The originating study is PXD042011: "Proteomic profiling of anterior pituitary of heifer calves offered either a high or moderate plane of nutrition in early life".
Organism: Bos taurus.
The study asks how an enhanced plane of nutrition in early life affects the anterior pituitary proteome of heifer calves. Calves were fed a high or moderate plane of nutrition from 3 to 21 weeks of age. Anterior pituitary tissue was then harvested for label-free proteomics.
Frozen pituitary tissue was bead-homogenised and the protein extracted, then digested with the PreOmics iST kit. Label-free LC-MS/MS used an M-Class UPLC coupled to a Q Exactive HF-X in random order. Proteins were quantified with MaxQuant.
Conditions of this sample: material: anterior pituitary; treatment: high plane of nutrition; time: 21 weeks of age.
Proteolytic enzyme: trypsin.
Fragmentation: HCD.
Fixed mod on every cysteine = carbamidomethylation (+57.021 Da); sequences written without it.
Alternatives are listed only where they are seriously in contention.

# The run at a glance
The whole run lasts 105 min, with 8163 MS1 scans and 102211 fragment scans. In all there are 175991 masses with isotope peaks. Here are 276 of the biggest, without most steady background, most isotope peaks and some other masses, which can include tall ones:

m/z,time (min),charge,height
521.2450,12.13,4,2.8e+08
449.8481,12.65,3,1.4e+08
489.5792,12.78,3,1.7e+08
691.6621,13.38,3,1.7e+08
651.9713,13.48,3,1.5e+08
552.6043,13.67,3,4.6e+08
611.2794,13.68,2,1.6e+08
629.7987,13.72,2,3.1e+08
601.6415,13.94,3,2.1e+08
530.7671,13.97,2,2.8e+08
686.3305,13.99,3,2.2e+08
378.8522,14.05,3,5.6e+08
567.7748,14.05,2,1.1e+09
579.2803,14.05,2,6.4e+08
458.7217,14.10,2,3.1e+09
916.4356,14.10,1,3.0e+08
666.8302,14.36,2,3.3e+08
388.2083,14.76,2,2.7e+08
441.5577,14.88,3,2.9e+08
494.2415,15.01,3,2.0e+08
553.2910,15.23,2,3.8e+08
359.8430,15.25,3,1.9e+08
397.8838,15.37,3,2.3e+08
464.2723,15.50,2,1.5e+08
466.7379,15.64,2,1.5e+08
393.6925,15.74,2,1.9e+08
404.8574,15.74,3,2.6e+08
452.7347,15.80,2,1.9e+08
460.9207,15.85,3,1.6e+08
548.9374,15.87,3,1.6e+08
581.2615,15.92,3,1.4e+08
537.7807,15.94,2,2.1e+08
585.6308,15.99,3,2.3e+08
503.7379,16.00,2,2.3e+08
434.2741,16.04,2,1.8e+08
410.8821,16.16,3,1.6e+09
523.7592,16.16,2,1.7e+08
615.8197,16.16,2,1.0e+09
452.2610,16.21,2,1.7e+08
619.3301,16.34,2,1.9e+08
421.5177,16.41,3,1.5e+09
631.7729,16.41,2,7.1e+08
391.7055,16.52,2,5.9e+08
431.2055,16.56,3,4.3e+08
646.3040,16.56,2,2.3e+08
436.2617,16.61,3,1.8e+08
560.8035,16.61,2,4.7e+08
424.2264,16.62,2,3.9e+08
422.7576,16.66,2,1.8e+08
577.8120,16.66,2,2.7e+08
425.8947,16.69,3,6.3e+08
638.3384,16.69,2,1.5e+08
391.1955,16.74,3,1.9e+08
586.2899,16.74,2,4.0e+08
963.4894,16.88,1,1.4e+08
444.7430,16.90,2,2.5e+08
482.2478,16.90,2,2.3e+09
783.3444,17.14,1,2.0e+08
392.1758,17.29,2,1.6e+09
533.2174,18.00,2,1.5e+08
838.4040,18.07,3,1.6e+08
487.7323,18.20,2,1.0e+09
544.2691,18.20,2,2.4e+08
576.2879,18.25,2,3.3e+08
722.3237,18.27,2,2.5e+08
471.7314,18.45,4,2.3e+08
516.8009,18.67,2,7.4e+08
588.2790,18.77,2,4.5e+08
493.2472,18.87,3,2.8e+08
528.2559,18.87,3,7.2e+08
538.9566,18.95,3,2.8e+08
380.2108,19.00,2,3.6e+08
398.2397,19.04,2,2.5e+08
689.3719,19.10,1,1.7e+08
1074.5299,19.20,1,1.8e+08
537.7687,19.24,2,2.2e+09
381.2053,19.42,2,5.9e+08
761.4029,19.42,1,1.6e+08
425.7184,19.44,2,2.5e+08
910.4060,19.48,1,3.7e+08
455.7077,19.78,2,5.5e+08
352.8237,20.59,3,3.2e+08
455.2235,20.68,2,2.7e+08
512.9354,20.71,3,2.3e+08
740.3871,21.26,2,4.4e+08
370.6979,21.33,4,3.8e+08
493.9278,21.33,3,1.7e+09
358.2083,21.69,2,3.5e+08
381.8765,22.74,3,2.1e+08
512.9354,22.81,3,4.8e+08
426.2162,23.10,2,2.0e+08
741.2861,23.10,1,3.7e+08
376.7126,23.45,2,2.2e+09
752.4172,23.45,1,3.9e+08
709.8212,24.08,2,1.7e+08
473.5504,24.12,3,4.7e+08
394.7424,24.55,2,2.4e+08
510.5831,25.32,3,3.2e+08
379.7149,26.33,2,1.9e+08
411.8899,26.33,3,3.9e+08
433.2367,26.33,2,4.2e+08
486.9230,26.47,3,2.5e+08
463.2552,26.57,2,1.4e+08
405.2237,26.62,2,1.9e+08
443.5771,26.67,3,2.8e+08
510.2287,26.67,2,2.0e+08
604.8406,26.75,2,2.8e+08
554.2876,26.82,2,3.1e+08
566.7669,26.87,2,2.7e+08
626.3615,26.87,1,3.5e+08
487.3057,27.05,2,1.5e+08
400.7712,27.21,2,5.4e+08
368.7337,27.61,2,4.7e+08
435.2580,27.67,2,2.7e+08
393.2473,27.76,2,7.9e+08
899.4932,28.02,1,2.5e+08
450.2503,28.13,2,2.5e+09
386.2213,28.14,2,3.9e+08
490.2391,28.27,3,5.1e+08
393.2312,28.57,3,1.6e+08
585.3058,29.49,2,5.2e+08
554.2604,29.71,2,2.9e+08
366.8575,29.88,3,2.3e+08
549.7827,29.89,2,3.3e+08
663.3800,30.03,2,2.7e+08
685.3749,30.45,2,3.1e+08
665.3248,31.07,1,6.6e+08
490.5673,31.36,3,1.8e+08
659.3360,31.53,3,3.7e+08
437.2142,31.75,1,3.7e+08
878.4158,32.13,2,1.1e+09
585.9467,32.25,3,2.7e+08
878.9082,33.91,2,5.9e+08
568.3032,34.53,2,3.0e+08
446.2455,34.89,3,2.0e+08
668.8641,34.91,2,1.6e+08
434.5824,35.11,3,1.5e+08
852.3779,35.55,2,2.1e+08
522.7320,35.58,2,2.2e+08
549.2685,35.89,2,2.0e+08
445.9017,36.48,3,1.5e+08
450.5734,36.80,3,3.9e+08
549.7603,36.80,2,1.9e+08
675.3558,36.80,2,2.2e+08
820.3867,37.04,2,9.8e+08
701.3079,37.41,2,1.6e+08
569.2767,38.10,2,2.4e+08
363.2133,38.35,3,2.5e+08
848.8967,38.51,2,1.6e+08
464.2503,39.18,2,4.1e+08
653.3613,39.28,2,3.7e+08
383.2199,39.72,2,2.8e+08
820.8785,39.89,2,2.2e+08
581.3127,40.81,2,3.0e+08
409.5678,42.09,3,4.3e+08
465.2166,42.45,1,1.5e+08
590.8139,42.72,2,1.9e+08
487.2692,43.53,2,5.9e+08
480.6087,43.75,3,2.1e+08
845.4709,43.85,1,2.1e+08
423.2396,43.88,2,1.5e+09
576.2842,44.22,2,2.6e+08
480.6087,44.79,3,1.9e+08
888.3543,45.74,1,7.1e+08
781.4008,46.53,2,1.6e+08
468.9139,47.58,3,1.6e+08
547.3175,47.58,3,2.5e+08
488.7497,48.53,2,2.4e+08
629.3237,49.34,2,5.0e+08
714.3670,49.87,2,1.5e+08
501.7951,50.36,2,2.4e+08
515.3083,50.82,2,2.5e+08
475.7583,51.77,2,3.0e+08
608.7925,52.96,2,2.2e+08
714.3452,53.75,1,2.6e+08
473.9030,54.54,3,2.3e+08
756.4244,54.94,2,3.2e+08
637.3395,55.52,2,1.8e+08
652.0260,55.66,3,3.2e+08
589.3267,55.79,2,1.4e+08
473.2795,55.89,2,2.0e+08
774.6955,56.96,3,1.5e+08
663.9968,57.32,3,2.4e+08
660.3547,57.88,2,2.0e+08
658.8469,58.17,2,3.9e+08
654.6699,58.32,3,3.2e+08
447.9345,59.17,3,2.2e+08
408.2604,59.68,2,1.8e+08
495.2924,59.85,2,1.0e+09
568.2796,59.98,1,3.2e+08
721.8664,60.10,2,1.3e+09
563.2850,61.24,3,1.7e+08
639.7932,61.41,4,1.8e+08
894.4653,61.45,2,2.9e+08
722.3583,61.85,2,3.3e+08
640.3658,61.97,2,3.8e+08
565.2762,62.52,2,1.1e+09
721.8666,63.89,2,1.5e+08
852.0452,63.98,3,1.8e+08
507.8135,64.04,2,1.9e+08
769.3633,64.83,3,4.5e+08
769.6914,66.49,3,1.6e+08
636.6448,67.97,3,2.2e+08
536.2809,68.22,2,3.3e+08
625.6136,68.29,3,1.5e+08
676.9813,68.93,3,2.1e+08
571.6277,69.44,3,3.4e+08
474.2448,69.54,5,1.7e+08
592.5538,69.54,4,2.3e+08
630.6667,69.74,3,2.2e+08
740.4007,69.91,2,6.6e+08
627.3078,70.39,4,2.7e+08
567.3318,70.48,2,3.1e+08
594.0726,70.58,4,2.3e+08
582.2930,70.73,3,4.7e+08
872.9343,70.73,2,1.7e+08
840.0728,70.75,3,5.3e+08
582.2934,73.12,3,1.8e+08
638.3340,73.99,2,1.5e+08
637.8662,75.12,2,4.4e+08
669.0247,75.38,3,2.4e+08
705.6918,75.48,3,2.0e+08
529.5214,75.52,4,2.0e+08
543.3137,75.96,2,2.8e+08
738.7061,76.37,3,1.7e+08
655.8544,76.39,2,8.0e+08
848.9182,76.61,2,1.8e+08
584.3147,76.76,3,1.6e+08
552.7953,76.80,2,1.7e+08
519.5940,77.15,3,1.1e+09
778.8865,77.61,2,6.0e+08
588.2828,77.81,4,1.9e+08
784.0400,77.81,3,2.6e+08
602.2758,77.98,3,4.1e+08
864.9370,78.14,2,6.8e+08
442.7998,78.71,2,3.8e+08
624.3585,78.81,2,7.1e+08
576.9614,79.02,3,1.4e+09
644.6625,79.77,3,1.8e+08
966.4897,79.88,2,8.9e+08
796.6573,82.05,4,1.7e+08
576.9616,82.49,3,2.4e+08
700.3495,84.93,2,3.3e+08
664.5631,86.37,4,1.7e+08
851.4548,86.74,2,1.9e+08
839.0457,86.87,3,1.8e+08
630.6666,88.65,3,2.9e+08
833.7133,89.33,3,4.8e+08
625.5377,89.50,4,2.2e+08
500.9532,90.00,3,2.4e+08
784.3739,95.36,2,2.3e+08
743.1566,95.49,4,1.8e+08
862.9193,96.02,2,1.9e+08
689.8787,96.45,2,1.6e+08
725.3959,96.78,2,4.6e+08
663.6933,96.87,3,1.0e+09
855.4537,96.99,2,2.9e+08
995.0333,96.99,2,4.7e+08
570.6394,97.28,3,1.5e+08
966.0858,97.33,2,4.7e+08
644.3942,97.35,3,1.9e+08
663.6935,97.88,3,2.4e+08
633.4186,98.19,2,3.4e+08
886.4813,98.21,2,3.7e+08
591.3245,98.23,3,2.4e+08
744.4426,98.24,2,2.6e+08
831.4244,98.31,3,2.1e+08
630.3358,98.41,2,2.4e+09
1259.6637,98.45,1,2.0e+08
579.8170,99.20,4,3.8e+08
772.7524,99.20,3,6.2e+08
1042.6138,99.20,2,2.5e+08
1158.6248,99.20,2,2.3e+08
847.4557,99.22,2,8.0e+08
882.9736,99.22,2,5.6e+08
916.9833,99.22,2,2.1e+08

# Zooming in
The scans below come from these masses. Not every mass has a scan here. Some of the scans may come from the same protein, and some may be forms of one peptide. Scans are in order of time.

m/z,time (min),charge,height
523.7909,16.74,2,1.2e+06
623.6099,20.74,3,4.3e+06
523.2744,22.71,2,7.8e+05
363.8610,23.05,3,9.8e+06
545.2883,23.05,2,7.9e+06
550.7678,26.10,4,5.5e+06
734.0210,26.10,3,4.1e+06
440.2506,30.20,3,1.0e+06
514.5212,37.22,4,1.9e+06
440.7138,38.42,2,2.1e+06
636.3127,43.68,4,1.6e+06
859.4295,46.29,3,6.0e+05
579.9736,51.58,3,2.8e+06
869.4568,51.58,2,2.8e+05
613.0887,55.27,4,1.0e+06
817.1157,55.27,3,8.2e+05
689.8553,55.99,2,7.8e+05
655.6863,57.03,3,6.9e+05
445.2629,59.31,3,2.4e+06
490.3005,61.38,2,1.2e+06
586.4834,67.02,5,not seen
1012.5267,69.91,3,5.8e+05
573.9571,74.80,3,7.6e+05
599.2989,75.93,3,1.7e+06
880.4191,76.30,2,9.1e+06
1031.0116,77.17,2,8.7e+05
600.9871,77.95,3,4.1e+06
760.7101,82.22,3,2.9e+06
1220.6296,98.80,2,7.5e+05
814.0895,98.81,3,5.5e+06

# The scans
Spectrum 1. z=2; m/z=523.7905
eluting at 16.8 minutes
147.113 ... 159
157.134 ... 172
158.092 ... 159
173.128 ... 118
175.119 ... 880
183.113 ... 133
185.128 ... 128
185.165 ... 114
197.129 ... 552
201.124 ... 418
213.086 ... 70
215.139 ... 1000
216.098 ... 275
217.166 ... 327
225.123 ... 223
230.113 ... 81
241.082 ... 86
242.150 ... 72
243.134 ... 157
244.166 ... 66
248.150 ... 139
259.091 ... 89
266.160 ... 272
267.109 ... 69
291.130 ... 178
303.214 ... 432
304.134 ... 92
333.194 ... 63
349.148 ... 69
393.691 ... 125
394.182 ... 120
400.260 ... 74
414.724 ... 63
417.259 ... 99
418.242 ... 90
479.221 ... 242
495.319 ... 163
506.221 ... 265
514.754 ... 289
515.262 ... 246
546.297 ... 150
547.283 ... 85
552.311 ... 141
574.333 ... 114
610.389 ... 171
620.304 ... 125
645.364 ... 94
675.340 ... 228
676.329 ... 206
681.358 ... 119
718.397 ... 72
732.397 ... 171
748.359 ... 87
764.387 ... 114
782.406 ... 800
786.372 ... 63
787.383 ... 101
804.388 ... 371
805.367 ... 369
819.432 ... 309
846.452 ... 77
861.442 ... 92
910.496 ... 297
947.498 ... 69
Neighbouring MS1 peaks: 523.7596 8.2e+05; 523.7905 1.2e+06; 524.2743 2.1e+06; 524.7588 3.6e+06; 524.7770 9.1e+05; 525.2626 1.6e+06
Matches:
1. VTQEIVTEK (confidence 90%)
Protein: Desmoglein 2 (DSG2, A0AAA9RYG1)
Peak annotations:
y1	147.11
a2	173.13
b2-H2O	183.11
b2	201.12
y7-H2O 2+	414.72
y6	718.40
y7	846.45
y8	947.50

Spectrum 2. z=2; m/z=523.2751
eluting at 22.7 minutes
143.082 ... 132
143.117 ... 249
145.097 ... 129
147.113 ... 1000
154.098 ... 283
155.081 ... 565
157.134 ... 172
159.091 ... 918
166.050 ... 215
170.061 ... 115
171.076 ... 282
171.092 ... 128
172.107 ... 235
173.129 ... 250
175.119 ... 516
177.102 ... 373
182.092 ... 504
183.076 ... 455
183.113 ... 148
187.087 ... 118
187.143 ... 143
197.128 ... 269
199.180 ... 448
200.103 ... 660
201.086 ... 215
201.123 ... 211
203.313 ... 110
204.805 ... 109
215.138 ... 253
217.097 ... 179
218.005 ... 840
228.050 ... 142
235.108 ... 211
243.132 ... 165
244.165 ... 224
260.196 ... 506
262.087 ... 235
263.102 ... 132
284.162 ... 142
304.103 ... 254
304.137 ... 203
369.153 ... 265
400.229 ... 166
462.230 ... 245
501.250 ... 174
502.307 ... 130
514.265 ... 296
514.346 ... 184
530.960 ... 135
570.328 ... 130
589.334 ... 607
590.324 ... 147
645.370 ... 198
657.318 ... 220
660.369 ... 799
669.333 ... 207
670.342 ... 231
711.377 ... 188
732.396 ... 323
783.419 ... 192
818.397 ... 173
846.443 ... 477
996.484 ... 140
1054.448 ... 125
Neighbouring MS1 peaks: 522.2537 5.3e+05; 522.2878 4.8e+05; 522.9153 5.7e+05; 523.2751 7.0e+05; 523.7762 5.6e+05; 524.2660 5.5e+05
Matches:
1. QAWASNQLK (confidence 99%)
Protein: V-set and transmembrane domain-containing protein 2-like protein (VSTM2L, A0AAA9S6T6)
Peak annotations:
y1	147.11
imm(W)	159.09
a2	172.11
b2-H2O	182.09
b2-NH3	183.08
b2	200.10
y2	260.20
b3-NH3	369.15
y4	502.31
p-H2O 2+	514.27
y5	589.33
y6	660.37
y7	846.44

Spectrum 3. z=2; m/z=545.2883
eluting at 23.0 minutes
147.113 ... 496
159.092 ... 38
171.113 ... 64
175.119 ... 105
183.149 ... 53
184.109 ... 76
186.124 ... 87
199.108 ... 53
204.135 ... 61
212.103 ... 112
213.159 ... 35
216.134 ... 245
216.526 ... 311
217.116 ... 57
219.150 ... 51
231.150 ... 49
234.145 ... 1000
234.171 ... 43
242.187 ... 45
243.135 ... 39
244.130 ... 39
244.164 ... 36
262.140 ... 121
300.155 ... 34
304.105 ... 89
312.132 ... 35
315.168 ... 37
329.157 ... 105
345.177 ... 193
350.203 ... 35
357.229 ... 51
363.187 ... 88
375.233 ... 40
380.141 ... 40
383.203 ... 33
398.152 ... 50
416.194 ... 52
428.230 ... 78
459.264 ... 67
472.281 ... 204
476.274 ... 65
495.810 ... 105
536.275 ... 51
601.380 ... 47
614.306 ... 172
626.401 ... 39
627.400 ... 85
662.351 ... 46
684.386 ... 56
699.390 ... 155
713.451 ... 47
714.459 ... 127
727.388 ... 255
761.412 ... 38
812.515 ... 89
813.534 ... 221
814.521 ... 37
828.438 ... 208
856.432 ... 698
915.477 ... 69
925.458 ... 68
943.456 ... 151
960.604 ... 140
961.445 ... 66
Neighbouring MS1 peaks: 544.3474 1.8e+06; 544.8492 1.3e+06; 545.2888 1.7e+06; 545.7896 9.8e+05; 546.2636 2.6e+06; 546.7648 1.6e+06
Matches:
1. GDRVWLESK (confidence 99%)
Protein: Protein HP-25 homolog 1 (Q2KIX7)
Peak annotations:
y1	147.11
imm(W)	159.09
y2-H2O	216.13
y2-NH3	217.12
y2	234.15
internal-LE	243.14
b3-NH3	312.13
b3	329.16
y3-H2O	345.18
y3	363.19
b4	428.23
y7 2+	459.26
y4	476.27
b5	614.31
y5	662.35
a6	699.39
b6	727.39
y6	761.41
a7	828.44
b7	856.43
b8-H2O	925.46
b8	943.46

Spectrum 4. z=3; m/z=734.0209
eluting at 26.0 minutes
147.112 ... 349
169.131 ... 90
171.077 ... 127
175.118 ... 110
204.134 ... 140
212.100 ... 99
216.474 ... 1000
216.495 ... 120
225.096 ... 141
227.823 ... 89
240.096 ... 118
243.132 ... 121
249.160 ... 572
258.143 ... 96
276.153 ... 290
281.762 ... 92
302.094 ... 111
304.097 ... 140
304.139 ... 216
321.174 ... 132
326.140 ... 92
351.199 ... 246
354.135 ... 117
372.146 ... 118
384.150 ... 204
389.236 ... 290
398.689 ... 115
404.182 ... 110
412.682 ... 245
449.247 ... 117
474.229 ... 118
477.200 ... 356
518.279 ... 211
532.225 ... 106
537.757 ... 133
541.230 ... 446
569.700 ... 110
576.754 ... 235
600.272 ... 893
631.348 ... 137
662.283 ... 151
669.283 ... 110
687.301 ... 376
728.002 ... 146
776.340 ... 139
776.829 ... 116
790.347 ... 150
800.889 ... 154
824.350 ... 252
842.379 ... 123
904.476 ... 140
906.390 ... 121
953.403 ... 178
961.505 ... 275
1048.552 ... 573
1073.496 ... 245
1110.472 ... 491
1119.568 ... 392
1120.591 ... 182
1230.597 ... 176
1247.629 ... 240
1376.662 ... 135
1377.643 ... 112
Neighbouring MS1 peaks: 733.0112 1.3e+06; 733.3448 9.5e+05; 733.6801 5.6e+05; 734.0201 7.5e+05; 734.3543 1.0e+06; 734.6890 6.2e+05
Matches:
1. RAEAGDSHEQASGSSVLELEK (confidence 99%)
Protein: Protein HP-25 homolog 1 (Q2KIX7)
Peak annotations:
y1	147.11
internal-SH	225.10
internal-LE	243.13
y2-H2O	258.14
y2	276.15
internal-SHE	354.14
y3	389.24
b8 2+	412.68
b9 2+	477.20
y4	518.28
b10-H2O 2+	532.23
b10 2+	541.23
b11 2+	576.75
b6	600.27
y5	631.35
b7-H2O	669.28
b7	687.30
p-H2O 3+	728.00
b16-H2O 2+	776.34
b16-NH3 2+	776.83
y15 2+	800.89
b8	824.35
y8	904.48
b18 2+	906.39
b9	953.40
y9	961.51
y10	1048.55
y11	1119.57
y12-NH3	1230.60
y12	1247.63
y13	1376.66

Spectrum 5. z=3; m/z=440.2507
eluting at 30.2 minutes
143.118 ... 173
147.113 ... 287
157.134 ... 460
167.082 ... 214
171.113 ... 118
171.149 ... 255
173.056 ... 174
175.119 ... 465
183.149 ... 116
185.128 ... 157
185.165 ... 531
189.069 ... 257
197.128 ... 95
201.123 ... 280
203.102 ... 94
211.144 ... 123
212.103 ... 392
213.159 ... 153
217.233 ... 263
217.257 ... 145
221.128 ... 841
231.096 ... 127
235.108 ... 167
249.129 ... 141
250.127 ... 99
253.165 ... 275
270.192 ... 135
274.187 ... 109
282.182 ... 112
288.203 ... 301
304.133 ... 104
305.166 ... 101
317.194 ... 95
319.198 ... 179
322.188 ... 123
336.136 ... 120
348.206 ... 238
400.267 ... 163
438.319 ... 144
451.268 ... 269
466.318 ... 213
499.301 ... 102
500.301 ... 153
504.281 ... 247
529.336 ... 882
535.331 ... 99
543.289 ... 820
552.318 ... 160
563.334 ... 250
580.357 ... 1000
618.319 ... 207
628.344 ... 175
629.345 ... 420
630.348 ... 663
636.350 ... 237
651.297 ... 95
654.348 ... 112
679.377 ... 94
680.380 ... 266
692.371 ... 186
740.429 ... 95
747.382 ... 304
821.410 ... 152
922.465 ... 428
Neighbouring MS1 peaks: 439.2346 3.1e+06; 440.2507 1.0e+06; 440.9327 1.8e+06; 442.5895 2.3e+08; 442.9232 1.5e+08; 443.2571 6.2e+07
Matches:
1. IVAITEEYPRK (confidence 90%)
Protein: Desmoglein 2 (DSG2, A0AAA9RYG1)
Peak annotations:
y1	147.11
a2	185.17
b2	213.16
y3	400.27
y4	563.33
y5	692.37
y6	821.41
y7	922.47
Probable second peptide in the scan: MGFPEAAR (2+), giving y1 175.12, b2 189.07, y3 317.19, b3 336.14, y5 543.29, y7 747.38

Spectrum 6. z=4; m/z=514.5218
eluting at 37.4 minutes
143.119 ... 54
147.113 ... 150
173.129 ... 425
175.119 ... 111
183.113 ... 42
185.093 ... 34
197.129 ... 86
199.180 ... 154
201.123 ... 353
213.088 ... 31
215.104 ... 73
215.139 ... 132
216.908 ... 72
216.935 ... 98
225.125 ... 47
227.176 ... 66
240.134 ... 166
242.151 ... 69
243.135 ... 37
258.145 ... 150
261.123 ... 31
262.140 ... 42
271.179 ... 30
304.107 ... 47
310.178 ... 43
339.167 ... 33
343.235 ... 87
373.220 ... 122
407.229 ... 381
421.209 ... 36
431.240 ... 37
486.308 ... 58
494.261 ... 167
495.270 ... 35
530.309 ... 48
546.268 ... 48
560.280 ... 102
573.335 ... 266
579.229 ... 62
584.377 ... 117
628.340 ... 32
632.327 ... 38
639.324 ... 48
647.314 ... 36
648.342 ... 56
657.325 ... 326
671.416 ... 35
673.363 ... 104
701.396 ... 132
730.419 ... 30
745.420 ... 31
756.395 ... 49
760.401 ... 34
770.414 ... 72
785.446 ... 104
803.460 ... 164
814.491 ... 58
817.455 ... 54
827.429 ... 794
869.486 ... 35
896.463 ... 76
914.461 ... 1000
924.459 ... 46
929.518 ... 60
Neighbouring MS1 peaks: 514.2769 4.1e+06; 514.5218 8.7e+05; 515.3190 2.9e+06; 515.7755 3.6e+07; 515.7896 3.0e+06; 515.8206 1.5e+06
Matches:
1. RTSSNTLHYIHIEQLDK (confidence 90%)
Protein: E3 ubiquitin-protein ligase HUWE1 (HUWE1, A0AAA9SGA6)
Peak annotations:
y1	147.11
y2	262.14
b5	546.27
y5	632.33
b6	647.31
y10 2+	648.34
y6	745.42
b7	760.40
Probable second peptide in the scan: KQEELQLLEQQR (3+), giving y1 175.12, y3 431.24, y4 560.28, y5 673.36, b6 756.40

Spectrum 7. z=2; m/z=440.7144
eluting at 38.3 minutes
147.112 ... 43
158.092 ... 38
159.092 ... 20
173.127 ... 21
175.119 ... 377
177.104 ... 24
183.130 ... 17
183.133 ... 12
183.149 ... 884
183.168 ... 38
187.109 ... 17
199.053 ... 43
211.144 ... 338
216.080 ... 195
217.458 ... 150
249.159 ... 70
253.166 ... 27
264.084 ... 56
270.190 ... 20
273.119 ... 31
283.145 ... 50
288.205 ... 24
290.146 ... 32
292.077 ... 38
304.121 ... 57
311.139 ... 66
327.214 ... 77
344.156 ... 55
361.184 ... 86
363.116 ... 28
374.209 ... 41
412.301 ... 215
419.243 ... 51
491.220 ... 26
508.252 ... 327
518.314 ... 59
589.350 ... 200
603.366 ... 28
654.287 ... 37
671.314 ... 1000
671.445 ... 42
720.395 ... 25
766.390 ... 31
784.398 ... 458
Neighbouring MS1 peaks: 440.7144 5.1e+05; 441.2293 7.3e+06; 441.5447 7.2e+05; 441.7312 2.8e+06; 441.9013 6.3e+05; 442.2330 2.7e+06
Matches:
1. CMAVMLR (confidence 99%)
Protein: EPM2A interacting protein 1 (EPM2AIP1, A0AAA9T2N9)
Peak annotations:
y1-NH3	158.09
y1	175.12
a2	264.08
y2	288.21
b2	292.08
b3	363.12
y3	419.24
y4	518.31
y5	589.35
y6	720.40

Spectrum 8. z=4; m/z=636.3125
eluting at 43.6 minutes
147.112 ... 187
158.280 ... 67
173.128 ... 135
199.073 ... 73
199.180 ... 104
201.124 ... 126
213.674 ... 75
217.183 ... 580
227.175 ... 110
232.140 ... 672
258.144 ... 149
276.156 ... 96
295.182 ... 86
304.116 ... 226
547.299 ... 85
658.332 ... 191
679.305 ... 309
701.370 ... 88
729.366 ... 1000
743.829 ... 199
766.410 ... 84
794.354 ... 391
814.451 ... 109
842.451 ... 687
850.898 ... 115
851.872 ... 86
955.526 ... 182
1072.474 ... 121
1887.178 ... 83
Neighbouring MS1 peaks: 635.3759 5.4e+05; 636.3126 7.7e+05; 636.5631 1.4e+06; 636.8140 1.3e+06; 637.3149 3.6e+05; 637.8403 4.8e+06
Matches:
1. RPEFQALLTESESEHGERVN(+0.98)GR (confidence 90%)
Protein: EPM2A interacting protein 1 (EPM2AIP1, A0AAA9T2N9)
Peak annotations:
internal-LL-CO	199.18
internal-LL	227.18
y2	232.14
internal-SES	304.12
b5	658.33
y12 2+	679.31
a6	701.37
b6	729.37
y13 2+	743.83
y14 2+	794.35
a7	814.45
b7	842.45
y15 2+	850.90
b8	955.53

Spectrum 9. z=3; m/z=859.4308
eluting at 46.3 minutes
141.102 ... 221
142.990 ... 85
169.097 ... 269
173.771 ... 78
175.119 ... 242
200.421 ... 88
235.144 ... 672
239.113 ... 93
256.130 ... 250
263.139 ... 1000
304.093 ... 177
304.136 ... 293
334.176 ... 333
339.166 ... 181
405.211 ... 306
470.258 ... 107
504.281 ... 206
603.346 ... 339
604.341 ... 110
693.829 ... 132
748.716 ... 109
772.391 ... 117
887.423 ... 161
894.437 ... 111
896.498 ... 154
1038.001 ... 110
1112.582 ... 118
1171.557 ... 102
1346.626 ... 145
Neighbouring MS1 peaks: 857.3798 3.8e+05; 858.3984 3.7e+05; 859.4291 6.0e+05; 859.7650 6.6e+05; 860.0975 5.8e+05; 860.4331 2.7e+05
Matches:
1. VYAPASTLGNQQYASEGHVVVTER (confidence 90%)
Protein: Desmoglein 2 (DSG2, A0AAA9RYG1)
Peak annotations:
internal-AP-CO	141.10
internal-AP	169.10
y1	175.12
a2	235.14
internal-PAS	256.13
b2	263.14
b3	334.18
y3	405.21
internal-PASTL	470.26
y4	504.28
y5	603.35
y16 2+	887.42
y8	896.50
y19 2+	1038.00
y10	1112.58

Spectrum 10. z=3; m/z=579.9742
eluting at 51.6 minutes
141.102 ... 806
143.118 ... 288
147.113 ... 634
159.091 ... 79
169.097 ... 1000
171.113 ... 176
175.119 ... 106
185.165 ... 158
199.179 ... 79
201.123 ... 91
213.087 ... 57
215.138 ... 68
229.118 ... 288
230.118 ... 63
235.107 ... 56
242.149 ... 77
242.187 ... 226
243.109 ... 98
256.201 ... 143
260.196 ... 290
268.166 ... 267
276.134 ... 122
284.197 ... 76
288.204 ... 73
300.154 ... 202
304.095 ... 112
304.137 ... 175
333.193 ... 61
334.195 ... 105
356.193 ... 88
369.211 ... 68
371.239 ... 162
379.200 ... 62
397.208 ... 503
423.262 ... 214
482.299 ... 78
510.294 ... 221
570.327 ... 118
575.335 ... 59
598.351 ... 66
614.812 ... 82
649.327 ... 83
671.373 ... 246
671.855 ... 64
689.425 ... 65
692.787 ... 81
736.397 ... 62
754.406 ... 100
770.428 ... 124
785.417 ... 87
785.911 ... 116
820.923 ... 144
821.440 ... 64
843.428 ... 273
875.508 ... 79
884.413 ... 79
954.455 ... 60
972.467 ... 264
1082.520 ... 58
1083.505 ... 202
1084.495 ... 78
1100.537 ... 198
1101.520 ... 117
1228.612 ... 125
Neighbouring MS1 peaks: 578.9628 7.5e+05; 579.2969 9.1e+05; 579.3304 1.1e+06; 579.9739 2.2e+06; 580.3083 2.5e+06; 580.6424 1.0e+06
Matches:
1. PAVEIKQEGDTFYIK (confidence 99%)
Protein: Cellular retinoic acid-binding protein 2 (CRABP2, Q5PXY7)
Peak annotations:
a2	141.10
internal-AV-CO	143.12
y1	147.11
b2	169.10
internal-AV	171.11
internal-VE-CO	201.12
internal-VE	229.12
y2-H2O	242.19
y2	260.20
b3	268.17
internal-AVE	300.15
a4	369.21
b4-H2O	379.20
b4	397.21
y3	423.26
a5	482.30
b5	510.29
y4	570.33
y10 2+	614.81
b12-H2O 2+	649.33
y5	671.37
y13 2+	785.42
y14 2+	820.92
y7	843.43
y8-H2O	954.46
y8	972.47
y9-H2O	1082.52
y9-NH3	1083.51
y9	1100.54
y10	1228.61

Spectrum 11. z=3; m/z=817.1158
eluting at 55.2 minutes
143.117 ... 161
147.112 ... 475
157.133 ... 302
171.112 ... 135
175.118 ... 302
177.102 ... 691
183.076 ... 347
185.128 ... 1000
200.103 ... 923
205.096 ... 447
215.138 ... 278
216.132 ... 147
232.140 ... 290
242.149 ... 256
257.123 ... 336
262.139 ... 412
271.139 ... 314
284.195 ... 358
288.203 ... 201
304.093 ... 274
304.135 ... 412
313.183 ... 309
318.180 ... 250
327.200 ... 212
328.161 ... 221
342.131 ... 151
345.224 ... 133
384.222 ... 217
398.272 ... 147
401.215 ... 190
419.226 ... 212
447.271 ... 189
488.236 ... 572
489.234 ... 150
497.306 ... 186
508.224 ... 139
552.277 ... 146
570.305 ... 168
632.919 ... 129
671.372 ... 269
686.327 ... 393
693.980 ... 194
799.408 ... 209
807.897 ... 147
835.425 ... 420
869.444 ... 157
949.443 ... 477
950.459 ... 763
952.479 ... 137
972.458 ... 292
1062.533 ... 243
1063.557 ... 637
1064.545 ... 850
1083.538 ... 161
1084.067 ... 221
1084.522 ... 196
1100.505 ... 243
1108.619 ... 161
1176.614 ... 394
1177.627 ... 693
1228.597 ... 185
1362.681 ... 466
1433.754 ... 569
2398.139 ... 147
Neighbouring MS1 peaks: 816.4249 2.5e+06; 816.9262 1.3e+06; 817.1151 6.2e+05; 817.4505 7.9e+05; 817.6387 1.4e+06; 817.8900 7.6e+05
Relative to scan 10, the neutral mass is about 711.42 Da heavier. Shared peaks include scan 10's y1, y5, y8 and y10. Moved by the same mass: scan 10's b4 to 1108.62 (b12 here).
Matches:
1. IAVAAASKPAVEIKQEGDTFYIK (confidence 90%)
Protein: Cellular retinoic acid-binding protein 2 (CRABP2, Q5PXY7)
Peak annotations:
y1	147.11
a2	157.13
b2	185.13
b3	284.20
b6	497.31
y5	671.37
y15 2+	869.44
y8	972.46
y9	1100.51
b12	1108.62
y10	1228.60

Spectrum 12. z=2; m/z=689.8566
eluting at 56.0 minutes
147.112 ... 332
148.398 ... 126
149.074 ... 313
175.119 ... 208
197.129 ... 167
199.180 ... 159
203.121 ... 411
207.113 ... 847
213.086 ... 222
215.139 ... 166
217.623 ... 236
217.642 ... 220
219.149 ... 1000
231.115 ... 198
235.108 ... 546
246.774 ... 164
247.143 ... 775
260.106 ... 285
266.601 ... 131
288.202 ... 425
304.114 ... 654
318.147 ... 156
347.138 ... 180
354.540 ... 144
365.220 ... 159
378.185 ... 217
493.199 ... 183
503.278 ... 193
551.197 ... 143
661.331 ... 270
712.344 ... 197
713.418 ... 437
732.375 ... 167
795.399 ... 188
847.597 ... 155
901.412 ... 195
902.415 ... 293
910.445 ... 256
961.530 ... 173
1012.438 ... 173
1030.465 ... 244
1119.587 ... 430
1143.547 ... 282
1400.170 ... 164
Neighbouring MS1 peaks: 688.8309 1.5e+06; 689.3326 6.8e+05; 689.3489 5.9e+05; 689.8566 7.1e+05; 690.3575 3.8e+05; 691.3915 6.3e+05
Matches:
1. MQSATFPIAADVK (confidence 99%)
Protein: YLP motif-containing protein 1 (YLPM1, E1BGC5)
Peak annotations:
y1	147.11
b2	260.11
b3	347.14
y5	503.28
y7	713.42
y9	961.53
y11	1119.59

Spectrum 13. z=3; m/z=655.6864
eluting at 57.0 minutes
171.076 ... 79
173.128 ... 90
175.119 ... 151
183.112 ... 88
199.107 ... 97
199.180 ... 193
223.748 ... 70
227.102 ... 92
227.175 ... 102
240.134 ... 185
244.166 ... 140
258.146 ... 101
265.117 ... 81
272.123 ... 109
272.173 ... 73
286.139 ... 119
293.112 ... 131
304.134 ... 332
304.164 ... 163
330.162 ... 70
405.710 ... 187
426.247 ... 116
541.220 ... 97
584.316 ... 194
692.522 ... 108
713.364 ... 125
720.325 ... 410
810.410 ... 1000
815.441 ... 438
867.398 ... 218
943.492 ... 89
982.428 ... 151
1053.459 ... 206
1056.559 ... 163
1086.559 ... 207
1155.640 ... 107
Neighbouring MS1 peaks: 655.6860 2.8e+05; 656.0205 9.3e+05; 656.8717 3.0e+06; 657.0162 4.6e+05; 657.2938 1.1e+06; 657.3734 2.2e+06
Matches:
1. FKVPSEPSALVPESAPGPR (confidence 90%)
Protein: NAC alpha domain containing (NACAD, A0ABI0NMW2)
Peak annotations:
y1	175.12
y2	272.17
y8 2+	405.71
y4	426.25
y6	584.32
y7	713.36
y8	810.41
b9	943.49
b10	1056.56
b11	1155.64
Probable second peptide in the scan: GTVADFPGFDER (2+), giving b3 258.15, y2 304.16, y7 867.40, y8 982.43, y9 1053.46

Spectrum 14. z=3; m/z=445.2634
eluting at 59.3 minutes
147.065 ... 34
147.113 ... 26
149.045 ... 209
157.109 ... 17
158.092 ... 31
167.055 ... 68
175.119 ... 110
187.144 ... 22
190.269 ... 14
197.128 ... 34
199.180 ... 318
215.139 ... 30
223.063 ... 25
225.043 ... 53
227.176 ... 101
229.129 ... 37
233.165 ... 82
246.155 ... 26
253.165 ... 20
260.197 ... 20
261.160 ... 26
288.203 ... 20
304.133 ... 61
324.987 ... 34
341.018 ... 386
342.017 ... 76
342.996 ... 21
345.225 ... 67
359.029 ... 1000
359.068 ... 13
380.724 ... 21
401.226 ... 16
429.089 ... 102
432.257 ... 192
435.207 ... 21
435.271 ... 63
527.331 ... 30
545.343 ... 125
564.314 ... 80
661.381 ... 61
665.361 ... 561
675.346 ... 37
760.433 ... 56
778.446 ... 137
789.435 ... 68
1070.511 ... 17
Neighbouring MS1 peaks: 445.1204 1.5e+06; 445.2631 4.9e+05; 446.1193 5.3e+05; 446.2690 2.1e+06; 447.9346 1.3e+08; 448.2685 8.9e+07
Matches:
1. FLRPFQLSVAR (confidence 99%)
Protein: Ribosomal protein L7 like 1 (RPL7L1, A0A3Q1LLN9)
Peak annotations:
y1-H2O	157.11
y1-NH3	158.09
y1	175.12
y2-NH3	229.13
a2	233.17
y2	246.16
b2	261.16
y3	345.23
y4	432.26
y5-H2O	527.33
y5	545.34
b5	661.38
b6	789.44

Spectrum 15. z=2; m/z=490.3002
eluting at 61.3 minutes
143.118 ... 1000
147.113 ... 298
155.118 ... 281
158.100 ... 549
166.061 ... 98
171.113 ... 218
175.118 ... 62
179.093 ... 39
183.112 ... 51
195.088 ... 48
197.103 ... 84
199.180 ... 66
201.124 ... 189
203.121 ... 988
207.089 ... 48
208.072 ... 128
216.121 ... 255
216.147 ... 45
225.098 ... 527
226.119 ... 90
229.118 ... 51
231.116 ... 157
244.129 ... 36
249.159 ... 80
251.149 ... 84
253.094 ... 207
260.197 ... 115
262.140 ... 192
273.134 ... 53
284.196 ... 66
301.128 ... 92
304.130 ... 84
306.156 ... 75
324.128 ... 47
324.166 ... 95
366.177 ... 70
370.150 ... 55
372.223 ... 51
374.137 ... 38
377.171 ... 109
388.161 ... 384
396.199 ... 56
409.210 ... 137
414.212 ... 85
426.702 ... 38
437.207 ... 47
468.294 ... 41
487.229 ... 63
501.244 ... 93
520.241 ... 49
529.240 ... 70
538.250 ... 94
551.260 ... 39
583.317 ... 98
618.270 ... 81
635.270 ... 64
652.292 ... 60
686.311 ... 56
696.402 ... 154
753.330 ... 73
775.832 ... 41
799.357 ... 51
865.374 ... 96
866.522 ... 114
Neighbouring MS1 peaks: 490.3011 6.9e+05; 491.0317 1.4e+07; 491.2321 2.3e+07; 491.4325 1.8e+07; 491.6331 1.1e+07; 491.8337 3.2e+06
Matches:
1. LGLLDAHLK (confidence 99%)
Protein: Elongation factor 1-gamma (EEF1G, Q3SZV3)
Peak annotations:
a2	143.12
y1	147.11
b2	171.11
y2	260.20
b3	284.20
internal-DAH	324.13
y4	468.29
y5	583.32
y6	696.40
y8	866.52

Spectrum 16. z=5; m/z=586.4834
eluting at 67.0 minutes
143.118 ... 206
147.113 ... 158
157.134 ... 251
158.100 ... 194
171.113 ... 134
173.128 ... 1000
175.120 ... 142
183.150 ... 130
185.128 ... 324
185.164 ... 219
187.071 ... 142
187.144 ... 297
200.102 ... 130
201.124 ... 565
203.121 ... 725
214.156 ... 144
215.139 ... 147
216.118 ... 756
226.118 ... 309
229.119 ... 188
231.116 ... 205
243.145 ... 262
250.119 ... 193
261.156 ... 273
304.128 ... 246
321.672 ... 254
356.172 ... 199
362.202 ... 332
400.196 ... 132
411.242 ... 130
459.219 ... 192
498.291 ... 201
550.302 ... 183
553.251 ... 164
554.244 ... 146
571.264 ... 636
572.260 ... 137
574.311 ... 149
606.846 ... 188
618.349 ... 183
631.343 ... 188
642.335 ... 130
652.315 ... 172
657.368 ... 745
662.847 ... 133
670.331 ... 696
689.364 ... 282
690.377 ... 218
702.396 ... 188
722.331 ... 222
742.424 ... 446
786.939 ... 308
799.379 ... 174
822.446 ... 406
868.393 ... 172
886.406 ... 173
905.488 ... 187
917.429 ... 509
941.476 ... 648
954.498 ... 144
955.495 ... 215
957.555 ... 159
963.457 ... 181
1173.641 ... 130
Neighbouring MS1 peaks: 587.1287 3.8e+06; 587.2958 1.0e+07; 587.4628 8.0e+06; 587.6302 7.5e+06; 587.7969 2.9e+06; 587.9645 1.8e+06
Matches:
1. DQHDTFFLRDPAQAQQLPMDYVHR (confidence 60%)
Protein: Phenylalanine--tRNA ligase alpha subunit (FARSA, A7MBD4), if the peptide is right
Peak annotations:
y1	175.12
y3	411.24
y7 2+	459.22
b9-NH3 2+	572.26
y4	574.31
y11-H2O 2+	670.33
b12 2+	722.33
y7	917.43

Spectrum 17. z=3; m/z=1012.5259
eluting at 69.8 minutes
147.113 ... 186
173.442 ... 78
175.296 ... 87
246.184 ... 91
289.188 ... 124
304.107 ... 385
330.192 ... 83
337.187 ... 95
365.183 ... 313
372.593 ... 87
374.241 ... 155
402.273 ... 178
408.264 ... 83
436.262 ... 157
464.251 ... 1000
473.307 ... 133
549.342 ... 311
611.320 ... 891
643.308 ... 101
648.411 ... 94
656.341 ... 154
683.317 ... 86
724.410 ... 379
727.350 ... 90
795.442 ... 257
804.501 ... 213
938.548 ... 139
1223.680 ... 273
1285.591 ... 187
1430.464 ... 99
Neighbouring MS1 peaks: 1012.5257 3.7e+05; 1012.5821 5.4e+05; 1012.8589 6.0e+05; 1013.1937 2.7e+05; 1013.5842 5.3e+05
Matches:
1. RLEAADGGLDSAELATELGVEHQTVVGAVK (confidence 90%)
Protein: Phenylalanine--tRNA ligase alpha subunit (FARSA, A7MBD4)
Peak annotations:
y1	147.11
y2	246.18
y4	374.24
y5	473.31
b13 2+	643.31
b6	656.34
y14-H2O 2+	724.41
y9	938.55
y12	1223.68
b13	1285.59

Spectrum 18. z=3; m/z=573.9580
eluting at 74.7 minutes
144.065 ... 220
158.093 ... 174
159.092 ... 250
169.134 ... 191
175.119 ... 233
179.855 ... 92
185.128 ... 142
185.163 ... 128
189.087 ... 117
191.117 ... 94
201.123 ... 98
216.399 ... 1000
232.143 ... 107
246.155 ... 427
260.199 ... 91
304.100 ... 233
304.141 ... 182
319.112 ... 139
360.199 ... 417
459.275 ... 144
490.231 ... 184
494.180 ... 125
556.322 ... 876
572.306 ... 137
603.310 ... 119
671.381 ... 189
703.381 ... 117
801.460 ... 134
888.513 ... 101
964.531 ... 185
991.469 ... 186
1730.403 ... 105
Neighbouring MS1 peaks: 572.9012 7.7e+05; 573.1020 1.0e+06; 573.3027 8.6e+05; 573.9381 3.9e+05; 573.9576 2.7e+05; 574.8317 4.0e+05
Matches: none found

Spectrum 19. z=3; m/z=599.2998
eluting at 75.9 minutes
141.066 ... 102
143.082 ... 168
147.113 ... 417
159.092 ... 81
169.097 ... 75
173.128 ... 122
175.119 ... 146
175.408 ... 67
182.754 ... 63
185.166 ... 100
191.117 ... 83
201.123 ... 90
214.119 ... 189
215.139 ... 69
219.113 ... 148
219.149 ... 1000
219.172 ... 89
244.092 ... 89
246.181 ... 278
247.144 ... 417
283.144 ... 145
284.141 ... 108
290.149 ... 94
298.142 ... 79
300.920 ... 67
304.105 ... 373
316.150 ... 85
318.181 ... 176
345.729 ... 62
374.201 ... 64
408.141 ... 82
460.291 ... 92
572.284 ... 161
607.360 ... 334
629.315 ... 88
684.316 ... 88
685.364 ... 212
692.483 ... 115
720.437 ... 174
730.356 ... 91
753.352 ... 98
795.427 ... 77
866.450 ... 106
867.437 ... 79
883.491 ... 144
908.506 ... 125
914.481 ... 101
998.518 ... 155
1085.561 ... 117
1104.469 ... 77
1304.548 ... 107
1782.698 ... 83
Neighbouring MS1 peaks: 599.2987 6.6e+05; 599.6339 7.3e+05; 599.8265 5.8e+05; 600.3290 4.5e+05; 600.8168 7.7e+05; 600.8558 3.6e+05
Matches:
1. VFAAAAFDHICAFEVK (confidence 90%)
Protein: EPM2A interacting protein 1 (EPM2AIP1, A0AAA9T2N9)
Peak annotations:
y1	147.11
internal-AAA	214.12
a2	219.15
y2	246.18
b2	247.14
internal-FAA	290.15
b3	318.18
y7	866.45
Probable second peptide in the scan: LSDYLFTLAR (2+), giving y1 175.12, b2 201.12, b3 316.15, y4 460.29, y5 607.36, y6 720.44, y9 1085.56

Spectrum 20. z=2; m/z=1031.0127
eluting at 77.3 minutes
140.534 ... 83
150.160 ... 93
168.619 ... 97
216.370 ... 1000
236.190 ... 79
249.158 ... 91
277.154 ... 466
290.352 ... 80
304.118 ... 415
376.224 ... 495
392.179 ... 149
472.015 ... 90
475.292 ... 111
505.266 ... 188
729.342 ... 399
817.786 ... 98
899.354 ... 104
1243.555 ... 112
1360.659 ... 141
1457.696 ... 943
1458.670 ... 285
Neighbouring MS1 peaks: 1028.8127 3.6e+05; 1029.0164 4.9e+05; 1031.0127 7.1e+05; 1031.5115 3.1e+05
Matches:
1. YLVVEPPEGEGALCLVCR (confidence 90%)
Protein: EPM2A interacting protein 1 (EPM2AIP1, A0AAA9T2N9)
Peak annotations:
a2	249.16
b2	277.15
b3	376.22
b4	475.29
y13 2+	729.34
y12	1360.66
y13	1457.70

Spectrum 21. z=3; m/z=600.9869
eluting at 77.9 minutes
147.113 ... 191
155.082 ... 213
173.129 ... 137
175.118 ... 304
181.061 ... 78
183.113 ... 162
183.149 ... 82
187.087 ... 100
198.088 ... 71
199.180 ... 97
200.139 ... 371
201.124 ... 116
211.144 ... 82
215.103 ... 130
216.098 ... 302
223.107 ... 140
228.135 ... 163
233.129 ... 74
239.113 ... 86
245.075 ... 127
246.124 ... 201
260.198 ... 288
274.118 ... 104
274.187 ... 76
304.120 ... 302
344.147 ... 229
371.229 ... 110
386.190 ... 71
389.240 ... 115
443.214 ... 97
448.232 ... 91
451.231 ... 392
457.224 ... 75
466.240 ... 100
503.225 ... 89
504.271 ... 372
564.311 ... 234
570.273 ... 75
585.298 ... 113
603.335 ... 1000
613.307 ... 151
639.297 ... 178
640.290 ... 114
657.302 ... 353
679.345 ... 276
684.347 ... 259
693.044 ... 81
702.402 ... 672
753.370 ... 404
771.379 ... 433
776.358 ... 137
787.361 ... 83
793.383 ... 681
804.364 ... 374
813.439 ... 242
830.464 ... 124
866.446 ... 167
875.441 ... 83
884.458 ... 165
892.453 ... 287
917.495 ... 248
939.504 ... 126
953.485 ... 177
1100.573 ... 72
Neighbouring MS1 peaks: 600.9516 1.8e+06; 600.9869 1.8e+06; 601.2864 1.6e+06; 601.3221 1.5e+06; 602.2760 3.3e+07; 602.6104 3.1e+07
Matches:
1. NLTHFASLSQVVDELK (confidence 99%)
Protein: EPM2A interacting protein 1 (EPM2AIP1, A0AAA9T2N9)
Peak annotations:
y1	147.11
internal-SL-CO	173.13
internal-SL-H2O	183.11
internal-SQ-H2O	198.09
a2	200.14
internal-SL	201.12
internal-VD	215.10
internal-SQ	216.10
b2	228.14
internal-TH	239.11
internal-DE	245.08
y2	260.20
internal-VDE	344.15
y3-H2O	371.23
b7 2+	386.19
y3	389.24
internal-VVDE	443.21
b4-H2O	448.23
b4	466.24
y4	504.27
y5	603.34
b5	613.31
b6	684.35
y6	702.40
b7-H2O	753.37
b7	771.38
y7-NH3	813.44
y7	830.46
b8-H2O	866.45
b8	884.46
y8	917.50
b9-H2O	953.49
y10-NH3	1100.57

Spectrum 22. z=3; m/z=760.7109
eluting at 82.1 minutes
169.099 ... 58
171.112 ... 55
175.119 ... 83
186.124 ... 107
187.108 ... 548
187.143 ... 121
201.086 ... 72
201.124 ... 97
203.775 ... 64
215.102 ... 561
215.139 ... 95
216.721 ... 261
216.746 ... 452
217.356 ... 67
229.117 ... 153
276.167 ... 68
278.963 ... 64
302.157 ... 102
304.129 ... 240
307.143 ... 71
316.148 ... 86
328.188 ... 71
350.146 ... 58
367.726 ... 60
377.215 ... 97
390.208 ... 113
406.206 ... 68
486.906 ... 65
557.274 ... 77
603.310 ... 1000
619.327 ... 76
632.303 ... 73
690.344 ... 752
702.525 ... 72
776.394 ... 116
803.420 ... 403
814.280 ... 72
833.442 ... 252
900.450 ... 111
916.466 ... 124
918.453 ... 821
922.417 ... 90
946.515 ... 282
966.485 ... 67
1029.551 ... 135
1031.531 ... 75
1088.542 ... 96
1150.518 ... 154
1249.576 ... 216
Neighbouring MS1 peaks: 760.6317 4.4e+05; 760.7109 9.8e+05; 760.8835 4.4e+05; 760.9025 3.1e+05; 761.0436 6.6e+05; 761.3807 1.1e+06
Matches:
1. DVLPDHVGIMDGIDLSPETTR (confidence 99%)
Protein: EPM2A interacting protein 1 (EPM2AIP1, A0AAA9T2N9)
Peak annotations:
internal-GI	171.11
y1	175.12
a2	187.11
internal-LS	201.12
b2	215.10
internal-ID	229.12
y2	276.17
y5 2+	302.16
internal-DLS	316.15
b3	328.19
internal-PDH	350.15
y3	377.22
y5	603.31
y6	690.34
b7	776.39
y7	803.42
y8-H2O	900.45
y8	918.45
b9	946.52
y9	1031.53
y10	1088.54
b12	1249.58

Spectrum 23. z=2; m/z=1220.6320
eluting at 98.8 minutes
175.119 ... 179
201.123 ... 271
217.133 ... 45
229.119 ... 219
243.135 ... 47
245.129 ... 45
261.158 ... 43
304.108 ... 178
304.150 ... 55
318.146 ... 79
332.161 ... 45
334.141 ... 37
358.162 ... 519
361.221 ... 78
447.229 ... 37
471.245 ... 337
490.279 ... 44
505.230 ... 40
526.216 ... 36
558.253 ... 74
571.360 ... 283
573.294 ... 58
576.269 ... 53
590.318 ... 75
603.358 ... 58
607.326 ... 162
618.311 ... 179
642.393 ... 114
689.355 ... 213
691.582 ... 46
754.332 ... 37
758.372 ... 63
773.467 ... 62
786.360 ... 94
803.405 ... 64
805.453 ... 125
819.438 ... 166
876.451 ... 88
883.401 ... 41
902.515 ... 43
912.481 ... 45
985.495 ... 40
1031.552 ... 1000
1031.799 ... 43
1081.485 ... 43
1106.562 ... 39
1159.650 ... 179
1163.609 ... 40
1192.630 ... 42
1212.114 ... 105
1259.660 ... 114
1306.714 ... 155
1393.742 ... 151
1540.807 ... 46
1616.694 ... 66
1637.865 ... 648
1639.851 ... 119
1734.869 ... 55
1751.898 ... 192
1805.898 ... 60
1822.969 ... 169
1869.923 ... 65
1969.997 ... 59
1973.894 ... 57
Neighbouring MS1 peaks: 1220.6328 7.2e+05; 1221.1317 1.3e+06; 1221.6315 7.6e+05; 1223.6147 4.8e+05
Matches:
1. DLELFANPFSFKPEYAPISVR (confidence 99%)
Protein: EPM2A interacting protein 1 (EPM2AIP1, A0AAA9T2N9)
Peak annotations:
y1	175.12
a2	201.12
internal-PF-CO	217.13
b2	229.12
internal-LE	243.14
internal-PF	245.13
internal-LF	261.16
internal-PFS	332.16
b3	358.16
y3	361.22
b4	471.25
internal-PEYAP	558.25
y5	571.36
a5	590.32
internal-PFSFK	607.33
b5	618.31
y6	642.39
b6	689.36
b7-NH3	786.36
b7	803.41
y7	805.45
y14 2+	819.44
y15 2+	876.45
y17 2+	985.50
y9	1031.55
y19 2+	1106.56
y10	1159.65
p-NH3 2+	1212.11
y11	1306.71
y12	1393.74
y13	1540.81
y14	1637.87
y15-NH3	1734.87
y15	1751.90
y16-NH3	1805.90
y16	1822.97
b16	1869.92
y17	1970.00

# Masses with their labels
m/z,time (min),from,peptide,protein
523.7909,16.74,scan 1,VTQEIVTEK,DSG2
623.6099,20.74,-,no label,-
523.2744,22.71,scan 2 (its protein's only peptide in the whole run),QAWASNQLK,VSTM2L (rests on one peptide)
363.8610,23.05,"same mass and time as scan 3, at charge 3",GDRVWLESK,Protein HP-25 homolog 1 (Q2KIX7)
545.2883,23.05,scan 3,GDRVWLESK,Protein HP-25 homolog 1 (Q2KIX7)
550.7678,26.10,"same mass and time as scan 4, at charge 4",RAEAGDSHEQASGSSVLELEK,Protein HP-25 homolog 1 (Q2KIX7)
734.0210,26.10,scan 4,RAEAGDSHEQASGSSVLELEK,Protein HP-25 homolog 1 (Q2KIX7)
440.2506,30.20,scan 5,IVAITEEYPRK,DSG2
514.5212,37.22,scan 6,RTSSNTLHYIHIEQLDK,HUWE1
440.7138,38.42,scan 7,CMAVMLR,EPM2AIP1
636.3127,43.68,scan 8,RPEFQALLTESESEHGERVN(+0.98)GR,EPM2AIP1
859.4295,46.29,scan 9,VYAPASTLGNQQYASEGHVVVTER,DSG2
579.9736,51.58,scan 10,PAVEIKQEGDTFYIK,CRABP2
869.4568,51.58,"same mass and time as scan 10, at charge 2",PAVEIKQEGDTFYIK,CRABP2
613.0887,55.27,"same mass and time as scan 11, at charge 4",IAVAAASKPAVEIKQEGDTFYIK,CRABP2
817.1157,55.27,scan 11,IAVAAASKPAVEIKQEGDTFYIK,CRABP2
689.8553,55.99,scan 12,MQSATFPIAADVK,YLPM1
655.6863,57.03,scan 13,FKVPSEPSALVPESAPGPR,NACAD
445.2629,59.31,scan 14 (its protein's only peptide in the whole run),FLRPFQLSVAR,RPL7L1 (rests on one peptide)
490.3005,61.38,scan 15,LGLLDAHLK,EEF1G
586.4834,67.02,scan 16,DQHDTFFLRDPAQAQQLPMDYVHR (uncertain),"FARSA, if the peptide is right"
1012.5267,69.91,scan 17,RLEAADGGLDSAELATELGVEHQTVVGAVK,FARSA
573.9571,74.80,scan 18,no label,-
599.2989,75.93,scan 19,VFAAAAFDHICAFEVK,EPM2AIP1
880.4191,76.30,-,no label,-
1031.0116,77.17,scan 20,YLVVEPPEGEGALCLVCR,EPM2AIP1
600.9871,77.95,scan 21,NLTHFASLSQVVDELK,EPM2AIP1
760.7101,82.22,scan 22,DVLPDHVGIMDGIDLSPETTR,EPM2AIP1
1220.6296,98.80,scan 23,DLELFANPFSFKPEYAPISVR,EPM2AIP1
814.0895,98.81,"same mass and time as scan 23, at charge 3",DLELFANPFSFKPEYAPISVR,EPM2AIP1

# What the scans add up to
- Scans 1, 5 and 9: 3 peptides of Desmoglein 2 (DSG2, A0AAA9RYG1). These scans cover residues 550-560, 1052-1060 and 1118-1141 of its 1269 residues.
- Scans 3 and 4: 2 peptides of Protein HP-25 homolog 1 (Q2KIX7). These scans cover residues 160-189 of its 212 residues.
- Scans 7, 8, 19, 20, 21, 22 and 23: 7 peptides of EPM2A interacting protein 1 (EPM2AIP1, A0AAA9T2N9). These scans cover residues 26-43, 125-152, 316-337, 404-419, 431-446 and 485-505 of its 608 residues.
- Scans 10 and 11: 2 peptides of Cellular retinoic acid-binding protein 2 (CRABP2, Q5PXY7). These scans cover residues 32-54 of its 138 residues.